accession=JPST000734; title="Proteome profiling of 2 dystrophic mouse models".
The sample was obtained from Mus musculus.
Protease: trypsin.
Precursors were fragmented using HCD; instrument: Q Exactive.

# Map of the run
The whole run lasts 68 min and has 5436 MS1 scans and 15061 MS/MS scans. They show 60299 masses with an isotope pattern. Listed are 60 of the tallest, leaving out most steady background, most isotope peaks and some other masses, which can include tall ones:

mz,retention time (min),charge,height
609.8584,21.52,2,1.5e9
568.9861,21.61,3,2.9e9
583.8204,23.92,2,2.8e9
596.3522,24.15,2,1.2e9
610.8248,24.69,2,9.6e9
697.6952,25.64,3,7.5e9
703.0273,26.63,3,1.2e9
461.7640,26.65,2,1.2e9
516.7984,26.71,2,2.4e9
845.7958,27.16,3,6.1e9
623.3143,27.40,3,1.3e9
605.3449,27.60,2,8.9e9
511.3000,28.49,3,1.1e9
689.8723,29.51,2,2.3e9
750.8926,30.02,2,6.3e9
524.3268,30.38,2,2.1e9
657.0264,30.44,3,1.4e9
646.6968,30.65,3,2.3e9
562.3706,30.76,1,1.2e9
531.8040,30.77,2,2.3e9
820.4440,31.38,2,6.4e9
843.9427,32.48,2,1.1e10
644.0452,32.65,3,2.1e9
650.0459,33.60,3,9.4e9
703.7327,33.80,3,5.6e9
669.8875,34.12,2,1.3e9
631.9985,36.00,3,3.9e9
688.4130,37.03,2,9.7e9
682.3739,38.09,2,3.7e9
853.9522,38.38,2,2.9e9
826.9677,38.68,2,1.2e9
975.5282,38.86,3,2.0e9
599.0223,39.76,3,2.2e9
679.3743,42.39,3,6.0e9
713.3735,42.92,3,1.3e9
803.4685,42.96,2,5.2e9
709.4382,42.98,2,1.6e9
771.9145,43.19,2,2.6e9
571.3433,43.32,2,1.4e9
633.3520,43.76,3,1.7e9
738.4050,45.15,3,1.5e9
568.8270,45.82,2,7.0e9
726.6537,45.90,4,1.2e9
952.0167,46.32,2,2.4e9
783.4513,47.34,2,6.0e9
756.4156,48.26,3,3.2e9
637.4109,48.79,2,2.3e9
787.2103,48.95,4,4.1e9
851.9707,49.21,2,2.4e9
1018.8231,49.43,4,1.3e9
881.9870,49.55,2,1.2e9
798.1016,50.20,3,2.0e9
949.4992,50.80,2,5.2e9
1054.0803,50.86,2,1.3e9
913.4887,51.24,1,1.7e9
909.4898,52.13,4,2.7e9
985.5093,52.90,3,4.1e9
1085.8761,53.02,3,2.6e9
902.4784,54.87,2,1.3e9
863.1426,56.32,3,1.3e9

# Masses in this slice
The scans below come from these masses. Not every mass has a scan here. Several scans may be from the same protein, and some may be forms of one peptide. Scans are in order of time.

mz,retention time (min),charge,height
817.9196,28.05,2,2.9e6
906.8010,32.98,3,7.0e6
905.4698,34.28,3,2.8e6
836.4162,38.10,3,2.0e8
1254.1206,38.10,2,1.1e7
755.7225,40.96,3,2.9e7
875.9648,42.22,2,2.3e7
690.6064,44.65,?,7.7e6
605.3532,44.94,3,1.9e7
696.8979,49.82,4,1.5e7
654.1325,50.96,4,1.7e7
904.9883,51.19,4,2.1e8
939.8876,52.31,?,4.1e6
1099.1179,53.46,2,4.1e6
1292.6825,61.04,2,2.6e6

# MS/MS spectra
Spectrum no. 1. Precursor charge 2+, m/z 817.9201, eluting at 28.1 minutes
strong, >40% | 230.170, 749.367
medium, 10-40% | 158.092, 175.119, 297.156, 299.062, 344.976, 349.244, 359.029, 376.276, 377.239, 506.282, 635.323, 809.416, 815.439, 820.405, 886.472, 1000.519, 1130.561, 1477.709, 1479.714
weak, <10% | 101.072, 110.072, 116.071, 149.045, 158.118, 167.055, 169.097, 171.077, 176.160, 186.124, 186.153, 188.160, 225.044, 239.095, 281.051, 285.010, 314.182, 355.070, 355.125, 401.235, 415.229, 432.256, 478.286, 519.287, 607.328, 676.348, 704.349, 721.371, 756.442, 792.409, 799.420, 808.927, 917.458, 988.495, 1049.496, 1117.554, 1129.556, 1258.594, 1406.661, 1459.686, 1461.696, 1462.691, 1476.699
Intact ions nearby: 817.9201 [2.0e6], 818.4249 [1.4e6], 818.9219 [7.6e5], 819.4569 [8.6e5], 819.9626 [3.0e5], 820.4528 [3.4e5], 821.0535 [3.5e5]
What each peak is:
immonium Q 101.072
y1-NH3 158.092
internal-AP 169.097
y1 175.119
whole tag 230.170
internal-PAQ 297.156
y3-NH3 314.182
a1 349.244
b1 377.239
y4-NH3 415.229
y4 432.256
a2 478.286
b2 506.282
y5 519.287
a3 607.328
b3 635.323
a4 721.371
b4 749.367
a5 792.409
prec-NH3^2+ 809.416
y8 815.439
b5 820.405
y9 886.472
b6 917.458
b7 988.495
y10 1000.519
y11 1129.556
y11 13C 1130.561
y12 1258.594
Best match: (tmt)-FEENAPAQSTGVR
ID confidence: 0.99

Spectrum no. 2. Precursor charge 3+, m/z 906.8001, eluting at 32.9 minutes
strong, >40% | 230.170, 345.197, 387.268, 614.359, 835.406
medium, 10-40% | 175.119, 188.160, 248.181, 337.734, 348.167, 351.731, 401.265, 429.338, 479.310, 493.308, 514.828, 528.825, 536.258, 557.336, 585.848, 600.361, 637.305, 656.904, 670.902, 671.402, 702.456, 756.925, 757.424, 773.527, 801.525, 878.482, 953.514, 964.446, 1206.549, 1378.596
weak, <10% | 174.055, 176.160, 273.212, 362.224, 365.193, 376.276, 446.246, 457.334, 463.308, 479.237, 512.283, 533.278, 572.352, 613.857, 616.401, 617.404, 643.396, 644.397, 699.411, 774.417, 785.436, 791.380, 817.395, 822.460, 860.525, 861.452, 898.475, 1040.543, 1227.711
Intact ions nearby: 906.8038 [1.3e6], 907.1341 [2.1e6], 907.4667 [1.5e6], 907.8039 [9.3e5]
What each peak is:
y1 175.119
whole tag 230.170
b1 345.197
y2-NH3 348.167
b2^2+ 351.731
y2 365.193
b3^2+ 401.265
internal-K(tmt)V-CO 429.338
internal-K(tmt)V 457.334
y3 479.237
b5^2+ 493.308
b6^2+ 528.825
y4 536.258
b7^2+ 557.336
b8^2+ 585.848
b9^2+ 614.359
y5 637.305
b10^2+ 670.902
b10^2+ 13C 671.402
b11^2+ 699.411
b2 702.456
b12^2+ 756.925
b12^2+ 13C 757.424
a3 773.527
b13^2+ 785.436
b3 801.525
y7-H2O 817.395
y7 835.406
y8 964.446
y11 1206.549
b9 1227.711
y13 1378.596
Best match: (tmt)-DK(tmt)VPSAGGGIGDGGQEPTTGNW(kyn)R
ID confidence: 0.90

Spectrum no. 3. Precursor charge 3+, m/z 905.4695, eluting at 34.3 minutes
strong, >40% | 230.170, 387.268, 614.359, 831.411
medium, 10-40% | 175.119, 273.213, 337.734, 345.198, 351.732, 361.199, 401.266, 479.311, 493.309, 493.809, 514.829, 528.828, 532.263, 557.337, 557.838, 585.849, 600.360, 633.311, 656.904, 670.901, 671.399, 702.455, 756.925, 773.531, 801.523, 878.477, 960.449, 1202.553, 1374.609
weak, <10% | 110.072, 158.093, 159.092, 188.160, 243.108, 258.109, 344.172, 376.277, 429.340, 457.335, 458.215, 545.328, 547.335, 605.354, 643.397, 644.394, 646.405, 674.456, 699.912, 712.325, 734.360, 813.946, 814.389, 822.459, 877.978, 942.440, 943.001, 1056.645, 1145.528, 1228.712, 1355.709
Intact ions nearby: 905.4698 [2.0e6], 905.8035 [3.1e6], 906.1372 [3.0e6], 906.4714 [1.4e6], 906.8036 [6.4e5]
Compared with scan 2, the neutral mass is about 3.99 Da lighter. The peaks in common include that scan's b5^2+, b6^2+, b7^2+, b8^2+, b9^2+, b10^2+, b12^2+ and y1. Moved by the same mass: that scan's y2 to 361.199, y4 to 532.263, y5 to 633.311, y7 to 831.411, y8 to 960.449.
What each peak is:
y1-NH3 158.093
immonium W 159.092
y1 175.119
whole tag 230.170
internal-GGQ 243.108
internal-QE 258.109
y2-NH3 344.172
b1 345.198
b2^2+ 351.732
y2 361.199
b3^2+ 401.266
internal-K(tmt)V-CO 429.340
internal-K(tmt)V 457.335
y3-NH3 458.215
b5^2+ 493.309
b5^2+ 13C 493.809
b6^2+ 528.828
y4 532.263
b7^2+ 557.337
b7^2+ 13C 557.838
b8^2+ 585.849
b9-H2O^2+ 605.354
b9^2+ 614.359
y5 633.311
b10^2+ 670.901
b10^2+ 13C 671.399
a2 674.456
b2 702.455
y6 734.360
b12^2+ 756.925
a3 773.531
b3 801.523
b14^2+ 813.946
y7-NH3 814.389
y7 831.411
b15^2+ 877.978
b15^2+ 13C 878.477
y8-H2O 942.440
y8 960.449
b6 1056.645
y10 1145.528
y11 1202.553
y13 1374.609
Best match: (tmt)-DK(tmt)VPSAGGGIGDGGQEPTTGNWR
ID confidence: 0.99

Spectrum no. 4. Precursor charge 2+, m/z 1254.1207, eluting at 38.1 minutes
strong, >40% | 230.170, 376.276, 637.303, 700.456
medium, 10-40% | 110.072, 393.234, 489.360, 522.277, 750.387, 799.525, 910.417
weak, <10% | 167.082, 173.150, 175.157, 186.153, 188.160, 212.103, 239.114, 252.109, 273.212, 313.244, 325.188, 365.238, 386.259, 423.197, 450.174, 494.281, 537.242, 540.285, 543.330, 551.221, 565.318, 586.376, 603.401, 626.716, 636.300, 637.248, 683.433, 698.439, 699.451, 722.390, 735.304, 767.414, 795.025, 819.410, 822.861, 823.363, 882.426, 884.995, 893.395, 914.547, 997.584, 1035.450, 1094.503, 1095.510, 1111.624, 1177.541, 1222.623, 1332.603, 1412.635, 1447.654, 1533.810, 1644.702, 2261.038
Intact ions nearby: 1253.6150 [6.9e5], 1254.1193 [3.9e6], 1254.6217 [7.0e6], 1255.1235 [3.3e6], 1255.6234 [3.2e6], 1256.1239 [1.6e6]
What each peak is:
immonium H 110.072
internal-PN 212.103
whole tag 230.170
internal-TH 239.114
internal-HN 252.109
internal-PNI 325.188
a1 365.238
y1 376.276
b1 393.234
internal-PSTH 423.197
y2 489.360
a2 494.281
b2 522.277
internal-PSTHN 537.242
y3-NH3 586.376
y3 603.401
b3 637.303
y4-NH3 683.433
y4 700.456
a4 722.390
b4 750.387
y5 799.525
a5 882.426
b5 910.417
y6 914.547
y7-CH4SO 997.584
b7 1094.503
b7 13C 1095.510
y8-CH4SO 1111.624
b8-H2O 1177.541
b9 1332.603
Best match: (tmt)-YEDIC(cam)PSTHNM(ox)DVPNIK(tmt)
ID confidence: 0.99

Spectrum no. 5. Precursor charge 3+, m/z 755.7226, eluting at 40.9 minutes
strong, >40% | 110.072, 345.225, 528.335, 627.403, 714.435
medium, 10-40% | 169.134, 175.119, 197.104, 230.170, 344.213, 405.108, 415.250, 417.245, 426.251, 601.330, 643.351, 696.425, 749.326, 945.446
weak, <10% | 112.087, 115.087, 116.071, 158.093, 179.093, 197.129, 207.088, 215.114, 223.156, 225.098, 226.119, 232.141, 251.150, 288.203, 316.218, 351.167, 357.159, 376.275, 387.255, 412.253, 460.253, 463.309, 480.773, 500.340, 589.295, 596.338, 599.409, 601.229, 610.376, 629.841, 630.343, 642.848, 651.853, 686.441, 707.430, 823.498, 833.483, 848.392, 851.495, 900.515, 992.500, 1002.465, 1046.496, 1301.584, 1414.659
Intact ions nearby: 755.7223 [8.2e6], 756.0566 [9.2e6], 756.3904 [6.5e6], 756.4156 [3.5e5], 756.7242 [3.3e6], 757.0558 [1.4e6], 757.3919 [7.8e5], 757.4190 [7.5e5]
What each peak is:
immonium H 110.072
immonium R-NH3 112.087
y1-NH3 158.093
internal-PV-CO 169.134
y1 175.119
internal-SH-CO 197.104
internal-PV 197.129
internal-SH-H2O 207.088
y2-NH3 215.114
internal-HL-CO 223.156
internal-SH 225.098
whole tag 230.170
y2 232.141
internal-HL 251.150
a1 316.218
b1 344.213
y3 345.225
internal-PVC(cam) 357.159
a2 387.255
internal-C(cam)ED 405.108
b2 415.250
b6-H2O^2+ 417.245
b6^2+ 426.251
y4 460.253
a3 500.340
b3 528.335
y5 589.295
a4 599.409
internal-PVC(cam)ED 601.229
b10-H2O^2+ 601.330
b4-NH3 610.376
b4 627.403
b11-H2O^2+ 651.853
a5 686.441
b5-H2O 696.425
b5 714.435
y6 749.326
a6 823.498
b6-H2O 833.483
y7 848.392
b6 851.495
y8 945.446
y9 1046.496
y12 1301.584
y13 1414.659
Best match: (tmt)-NALVSHLD(-h2o)GTTPVC(cam)EDIGR
ID confidence: 0.75
Alternative assignments: (tmt)-NALVSHLDGT(-h2o)TPVC(cam)EDIGR (confidence 0.10)
Positional isomers that this scan does not fully resolve.

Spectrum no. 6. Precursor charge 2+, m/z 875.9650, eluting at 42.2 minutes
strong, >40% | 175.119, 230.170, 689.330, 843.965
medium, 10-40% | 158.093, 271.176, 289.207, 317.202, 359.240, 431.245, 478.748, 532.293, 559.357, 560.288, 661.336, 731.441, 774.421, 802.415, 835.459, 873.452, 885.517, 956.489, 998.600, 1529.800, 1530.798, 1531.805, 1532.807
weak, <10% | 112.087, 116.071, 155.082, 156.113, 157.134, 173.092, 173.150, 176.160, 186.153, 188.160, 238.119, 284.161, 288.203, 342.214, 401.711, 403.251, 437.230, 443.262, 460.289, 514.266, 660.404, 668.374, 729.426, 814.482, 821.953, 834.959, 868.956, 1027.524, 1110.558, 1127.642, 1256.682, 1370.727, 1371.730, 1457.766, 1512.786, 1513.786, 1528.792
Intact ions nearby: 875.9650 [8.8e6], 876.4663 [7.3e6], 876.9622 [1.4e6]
What each peak is:
immonium R-NH3 112.087
internal-AT-H2O 155.082
y1-NH3 158.093
internal-AT 173.092
y1 175.119
whole tag 230.170
y2-NH3 271.176
y2 288.203
a1 289.207
b1 317.202
y3-NH3 342.214
y3 359.240
a2 403.251
b2 431.245
y4-NH3 443.262
y4 460.289
a3 532.293
y5 559.357
b3 560.288
y6 660.404
a4 661.336
b4 689.330
y7 731.441
a5 774.421
b5 802.415
y8-CH4SO 814.482
prec-CH4SO^2+ 843.965
b6 873.452
y9-CH4SO 885.517
b7-CH4SO 956.489
y10-CH4SO 998.600
b8-CH4SO 1027.524
y11-CH4SO 1127.642
y12-CH4SO 1256.682
y13-CH4SO 1370.727
y13-CH4SO 13C 1371.730
Best match: (tmt)-SNEEIAM(ox)ATVTALR
ID confidence: 0.99

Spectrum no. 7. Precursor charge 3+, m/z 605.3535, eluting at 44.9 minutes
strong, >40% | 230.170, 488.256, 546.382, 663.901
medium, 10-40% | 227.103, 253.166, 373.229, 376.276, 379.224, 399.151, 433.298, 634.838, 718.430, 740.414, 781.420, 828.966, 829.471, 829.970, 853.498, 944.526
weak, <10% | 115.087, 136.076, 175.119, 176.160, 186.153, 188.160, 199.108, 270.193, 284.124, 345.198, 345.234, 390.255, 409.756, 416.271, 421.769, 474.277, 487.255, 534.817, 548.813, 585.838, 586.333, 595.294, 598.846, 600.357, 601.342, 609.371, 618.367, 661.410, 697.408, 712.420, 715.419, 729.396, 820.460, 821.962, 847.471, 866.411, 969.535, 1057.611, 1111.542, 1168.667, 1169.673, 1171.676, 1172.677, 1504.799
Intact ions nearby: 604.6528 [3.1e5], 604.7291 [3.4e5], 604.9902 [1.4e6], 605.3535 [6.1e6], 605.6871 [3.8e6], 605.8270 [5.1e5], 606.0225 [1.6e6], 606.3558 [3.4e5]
What each peak is:
internal-PE-CO 199.108
internal-PE 227.103
whole tag 230.170
internal-LR 270.193
internal-PEG 284.124
a1 345.234
b1 373.229
y1 376.276
b4^2+ 379.224
internal-PEGD 399.151
y2-NH3 416.271
y2 433.298
b2 488.256
y3 546.382
b7^2+ 548.813
y9-NH3^2+ 598.846
b3 601.342
b9^2+ 634.838
y4 661.410
y10^2+ 663.901
y5 718.430
b4-NH3 740.414
y6 847.471
b5-NH3 853.498
y7 944.526
y8 1057.611
Best match: (tmt)-E(me)DLRLPEGDLGK(tmt)
ID confidence: 0.90

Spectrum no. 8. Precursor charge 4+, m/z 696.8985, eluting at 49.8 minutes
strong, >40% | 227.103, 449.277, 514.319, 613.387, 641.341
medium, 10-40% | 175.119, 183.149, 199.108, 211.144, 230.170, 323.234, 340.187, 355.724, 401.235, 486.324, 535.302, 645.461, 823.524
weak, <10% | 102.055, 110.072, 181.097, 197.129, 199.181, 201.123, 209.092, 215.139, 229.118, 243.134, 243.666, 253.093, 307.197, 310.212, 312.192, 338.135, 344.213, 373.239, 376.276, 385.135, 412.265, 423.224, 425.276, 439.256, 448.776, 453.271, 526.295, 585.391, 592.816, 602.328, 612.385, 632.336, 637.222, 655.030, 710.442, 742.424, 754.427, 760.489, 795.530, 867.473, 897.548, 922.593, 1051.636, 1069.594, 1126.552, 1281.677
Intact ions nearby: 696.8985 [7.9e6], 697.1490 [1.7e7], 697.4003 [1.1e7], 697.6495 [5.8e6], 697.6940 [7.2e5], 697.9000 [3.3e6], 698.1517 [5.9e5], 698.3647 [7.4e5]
What each peak is:
immonium E 102.055
immonium H 110.072
y1 175.119
internal-PI-CO 183.149
internal-VP 197.129
internal-EP-CO 199.108
internal-VE-CO 201.123
internal-EP-H2O 209.092
internal-PI 211.144
internal-EI-CO 215.139
internal-EP 227.103
internal-VE 229.118
whole tag 230.170
internal-EI 243.134
internal-DH 253.093
internal-IVP 310.212
y3^2+ 323.234
internal-PEI 340.187
b1 344.213
a2 373.239
internal-PDGD 385.135
b2 401.235
internal-PIVE 439.256
y5^2+ 449.277
internal-PEIL 453.271
a3 486.324
b3 514.319
y7-H2O^2+ 526.295
y7^2+ 535.302
a4 585.391
y8^2+ 592.816
b4 613.387
y9-H2O^2+ 632.336
internal-PDGDHD 637.222
y9^2+ 641.341
y3 645.461
b5 710.442
y11^2+ 754.427
y4 760.489
a6 795.530
b6 823.524
y13^2+ 867.473
y5 897.548
b7 922.593
b8 1051.636
y7 1069.594
y9 1281.677
Best match: (tmt)-NGIVPIVEPEILPDGDHDLK(tmt)R
ID confidence: 0.99

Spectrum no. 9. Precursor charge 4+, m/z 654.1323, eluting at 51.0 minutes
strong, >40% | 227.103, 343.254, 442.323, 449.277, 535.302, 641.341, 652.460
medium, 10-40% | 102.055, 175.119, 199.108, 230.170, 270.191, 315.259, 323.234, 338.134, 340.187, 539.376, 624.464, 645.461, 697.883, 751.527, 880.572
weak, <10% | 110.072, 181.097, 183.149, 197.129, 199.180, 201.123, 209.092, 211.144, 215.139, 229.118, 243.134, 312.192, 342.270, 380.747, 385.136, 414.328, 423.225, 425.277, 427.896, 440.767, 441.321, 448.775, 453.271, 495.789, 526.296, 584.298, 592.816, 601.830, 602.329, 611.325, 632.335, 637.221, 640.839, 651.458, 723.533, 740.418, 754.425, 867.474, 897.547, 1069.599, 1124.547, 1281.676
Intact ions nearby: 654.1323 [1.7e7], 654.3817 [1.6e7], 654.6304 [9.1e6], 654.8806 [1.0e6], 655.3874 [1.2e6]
Relative to scan 8, this peptide measures about 171.06 Da lighter. Shared peaks include scan 8's y5^2+, y7, y7^2+, y8^2+, y9, y9^2+, y11^2+ and y13^2+. Moved by the same mass: that scan's b3 to 343.254 (b1 here), b4 to 442.323 (b2 here), b5 to 539.376 (b3 here), b6 to 652.460 (b4 here), b7 to 751.527 (b5 here).
What each peak is:
immonium E 102.055
immonium H 110.072
y1 175.119
internal-PI-CO 183.149
internal-VP 197.129
internal-EP-CO 199.108
internal-VE-CO 201.123
internal-EP-H2O 209.092
internal-PI 211.144
internal-EI-CO 215.139
internal-EP 227.103
internal-VE 229.118
whole tag 230.170
internal-EI 243.134
a1 315.259
y3^2+ 323.234
internal-PEI 340.187
b1 343.254
y4^2+ 380.747
internal-PDGD 385.136
a2 414.328
y9^3+ 427.896
y5-NH3^2+ 440.767
b2 442.323
y5^2+ 449.277
internal-PEIL 453.271
y7-H2O^2+ 526.296
y7^2+ 535.302
b3 539.376
y8-NH3^2+ 584.298
y8^2+ 592.816
a4 624.464
y9-H2O^2+ 632.335
internal-PDGDHD 637.221
y9^2+ 641.341
y3 645.461
b4 652.460
y10^2+ 697.883
a5 723.533
b5 751.527
y11^2+ 754.425
y13^2+ 867.474
b6 880.572
y5 897.547
y7 1069.599
y9 1281.676
Best match: (tmt)-IVPIVEPEILPDGDHDLK(tmt)R
ID confidence: 0.99

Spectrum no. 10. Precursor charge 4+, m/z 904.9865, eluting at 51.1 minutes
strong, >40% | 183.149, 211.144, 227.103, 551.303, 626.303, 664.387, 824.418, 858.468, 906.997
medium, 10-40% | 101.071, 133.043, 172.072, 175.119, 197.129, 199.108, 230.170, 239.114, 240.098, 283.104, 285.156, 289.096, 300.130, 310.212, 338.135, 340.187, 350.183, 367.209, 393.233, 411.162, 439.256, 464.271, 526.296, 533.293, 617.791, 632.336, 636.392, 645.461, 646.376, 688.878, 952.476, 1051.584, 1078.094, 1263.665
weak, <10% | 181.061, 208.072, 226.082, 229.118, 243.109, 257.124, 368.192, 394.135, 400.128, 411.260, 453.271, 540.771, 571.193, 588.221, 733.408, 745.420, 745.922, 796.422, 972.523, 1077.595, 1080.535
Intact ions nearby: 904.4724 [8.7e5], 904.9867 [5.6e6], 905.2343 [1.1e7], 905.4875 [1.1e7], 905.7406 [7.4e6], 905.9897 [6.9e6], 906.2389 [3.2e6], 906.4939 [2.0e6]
What each peak is:
immonium Q 101.071
immonium C(cam) 133.043
y1 175.119
whole tag 230.170
internal-NGI 285.156
internal-QNG 300.130
internal-IVP 310.212
internal-PEI 340.187
b1 393.233
internal-PIVE 439.256
internal-PEIL 453.271
b2 464.271
y7^2+ 526.296
b3-H2O 533.293
b3 551.303
y9^2+ 632.336
a4 636.392
y3 645.461
b4-H2O 646.376
b4 664.387
y10^2+ 688.878
y11^2+ 745.420
y11^2+ 13C 745.922
a5 796.422
b5 824.418
y13^2+ 858.468
b6 952.476
y15^2+ 972.523
y7 1051.584
y17^2+ 1077.595
y17^2+ 13C 1078.094
b7 1080.535
y9 1263.665
Best match: (tmt)-YASIC(cam)QQNGIVPIVEPEILPDGD(-h2o)HDLK(tmt)R
ID confidence: 0.45
Alternative assignments: (tmt)-YASIC(cam)QQNGIVPIVEPEILPDGDHD(-h2o)LK(tmt)R (confidence 0.45)
Positional isomers that this scan does not fully resolve.

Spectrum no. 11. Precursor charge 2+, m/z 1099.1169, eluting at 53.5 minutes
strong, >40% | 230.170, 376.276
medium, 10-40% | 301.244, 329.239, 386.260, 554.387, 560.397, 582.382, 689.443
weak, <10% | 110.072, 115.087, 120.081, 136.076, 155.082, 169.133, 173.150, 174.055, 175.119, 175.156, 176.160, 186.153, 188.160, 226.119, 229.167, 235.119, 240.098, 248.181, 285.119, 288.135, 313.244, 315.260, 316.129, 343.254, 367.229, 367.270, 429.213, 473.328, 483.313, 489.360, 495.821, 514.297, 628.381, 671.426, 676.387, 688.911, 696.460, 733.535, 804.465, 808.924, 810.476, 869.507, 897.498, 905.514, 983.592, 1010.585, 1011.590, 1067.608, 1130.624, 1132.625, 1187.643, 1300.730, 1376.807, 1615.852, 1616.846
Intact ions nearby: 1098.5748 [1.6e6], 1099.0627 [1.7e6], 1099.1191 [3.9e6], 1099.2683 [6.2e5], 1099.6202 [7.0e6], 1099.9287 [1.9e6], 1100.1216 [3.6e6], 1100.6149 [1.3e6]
What each peak is:
internal-GP 155.082
internal-PQ 226.119
whole tag 230.170
internal-PW(diox)-CO 288.135
a1 301.244
internal-PW(diox) 316.129
b1 329.239
y1 376.276
b2 386.260
internal-PW(diox)L 429.213
b3 483.313
y2 489.360
a4 554.387
y3 560.397
b4 582.382
y4-H2O 671.426
y4 689.443
y5 804.465
a6 869.507
b6 897.498
y6 905.514
b7 1010.585
b7 13C 1011.590
b8 1067.608
y8 1130.624
y9 1187.643
y10 1300.730
y12 1615.852
y12 13C 1616.846
Best match: (tmt)-VGPVPW(diox)LGPQTDEAIK(tmt)
ID confidence: 0.90

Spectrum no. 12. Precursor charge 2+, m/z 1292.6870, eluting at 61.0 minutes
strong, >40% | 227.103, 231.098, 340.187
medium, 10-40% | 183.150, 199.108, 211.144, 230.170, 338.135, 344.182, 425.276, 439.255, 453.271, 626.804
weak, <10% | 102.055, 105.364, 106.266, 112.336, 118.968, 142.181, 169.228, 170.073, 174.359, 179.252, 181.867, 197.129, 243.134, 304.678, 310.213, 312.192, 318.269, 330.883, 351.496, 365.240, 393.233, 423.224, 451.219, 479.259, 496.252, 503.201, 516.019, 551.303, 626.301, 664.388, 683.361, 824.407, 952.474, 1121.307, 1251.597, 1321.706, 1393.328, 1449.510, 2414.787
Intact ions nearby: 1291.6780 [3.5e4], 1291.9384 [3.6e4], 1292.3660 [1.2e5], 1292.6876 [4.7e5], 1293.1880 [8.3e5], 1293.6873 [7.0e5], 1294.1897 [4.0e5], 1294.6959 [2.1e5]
What each peak is:
immonium E 102.055
whole tag 230.170
y2 231.098
internal-IVP 310.213
internal-PEI 340.187
y3 344.182
a1 365.240
b1 393.233
y4-H2O 439.255
internal-PEIL 453.271
b3 551.303
b4 664.388
y6 683.361
b6 952.474
b9 1251.597
Best match: (tmt)-YASIC(cam)QQNGIVPIVEPEILPD
ID confidence: 0.90

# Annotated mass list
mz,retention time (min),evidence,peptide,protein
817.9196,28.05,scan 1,(tmt)-FEENAPAQSTGVR,Mical3
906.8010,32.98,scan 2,(tmt)-DK(tmt)VPSAGGGIGDGGQEPTTGNW(kyn)R,a variant or close relative of Dnm1l
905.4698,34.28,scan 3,(tmt)-DK(tmt)VPSAGGGIGDGGQEPTTGNWR,a variant or close relative of Dnm1l
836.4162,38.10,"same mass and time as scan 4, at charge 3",(tmt)-YEDIC(cam)PSTHNM(ox)DVPNIK(tmt),Eif5a (or a close relative)
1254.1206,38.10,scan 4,(tmt)-YEDIC(cam)PSTHNM(ox)DVPNIK(tmt),Eif5a (or a close relative)
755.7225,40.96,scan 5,(tmt)-NALVSHLD(-h2o)GTTPVC(cam)EDIGR (site uncertain),Uqcrc1
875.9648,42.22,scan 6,(tmt)-SNEEIAM(ox)ATVTALR,Aldoa
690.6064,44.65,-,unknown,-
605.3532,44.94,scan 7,(tmt)-E(me)DLRLPEGDLGK(tmt),Eif5a
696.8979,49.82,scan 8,(tmt)-NGIVPIVEPEILPDGDHDLK(tmt)R,Aldoa (or a close relative)
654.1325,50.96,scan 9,(tmt)-IVPIVEPEILPDGDHDLK(tmt)R,Aldoa (or a close relative)
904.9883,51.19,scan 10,(tmt)-YASIC(cam)QQNGIVPIVEPEILPDGD(-h2o)HDLK(tmt)R (site uncertain),Aldoa (or a close relative)
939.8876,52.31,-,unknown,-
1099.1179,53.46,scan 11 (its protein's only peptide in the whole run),(tmt)-VGPVPW(diox)LGPQTDEAIK(tmt),Fech (rests on one peptide)
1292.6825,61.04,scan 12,(tmt)-YASIC(cam)QQNGIVPIVEPEILPD,Aldoa (or a close relative)

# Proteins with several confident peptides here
- Scans 4 and 7: 2 peptides of Eukaryotic translation initiation factor 5A-1 (Eif5a, P63242). These scans cover residues 69-85 and 110-121 of its 154 residues. 1 of the peptides could also come from a close relative.
- Scans 6, 8, 9, 10 and 12: 5 peptides of Fructose-bisphosphate aldolase A (Aldoa, P05064). These scans cover residues 174-201 and 245-258 of its 364 residues. 4 of the peptides could also come from a close relative.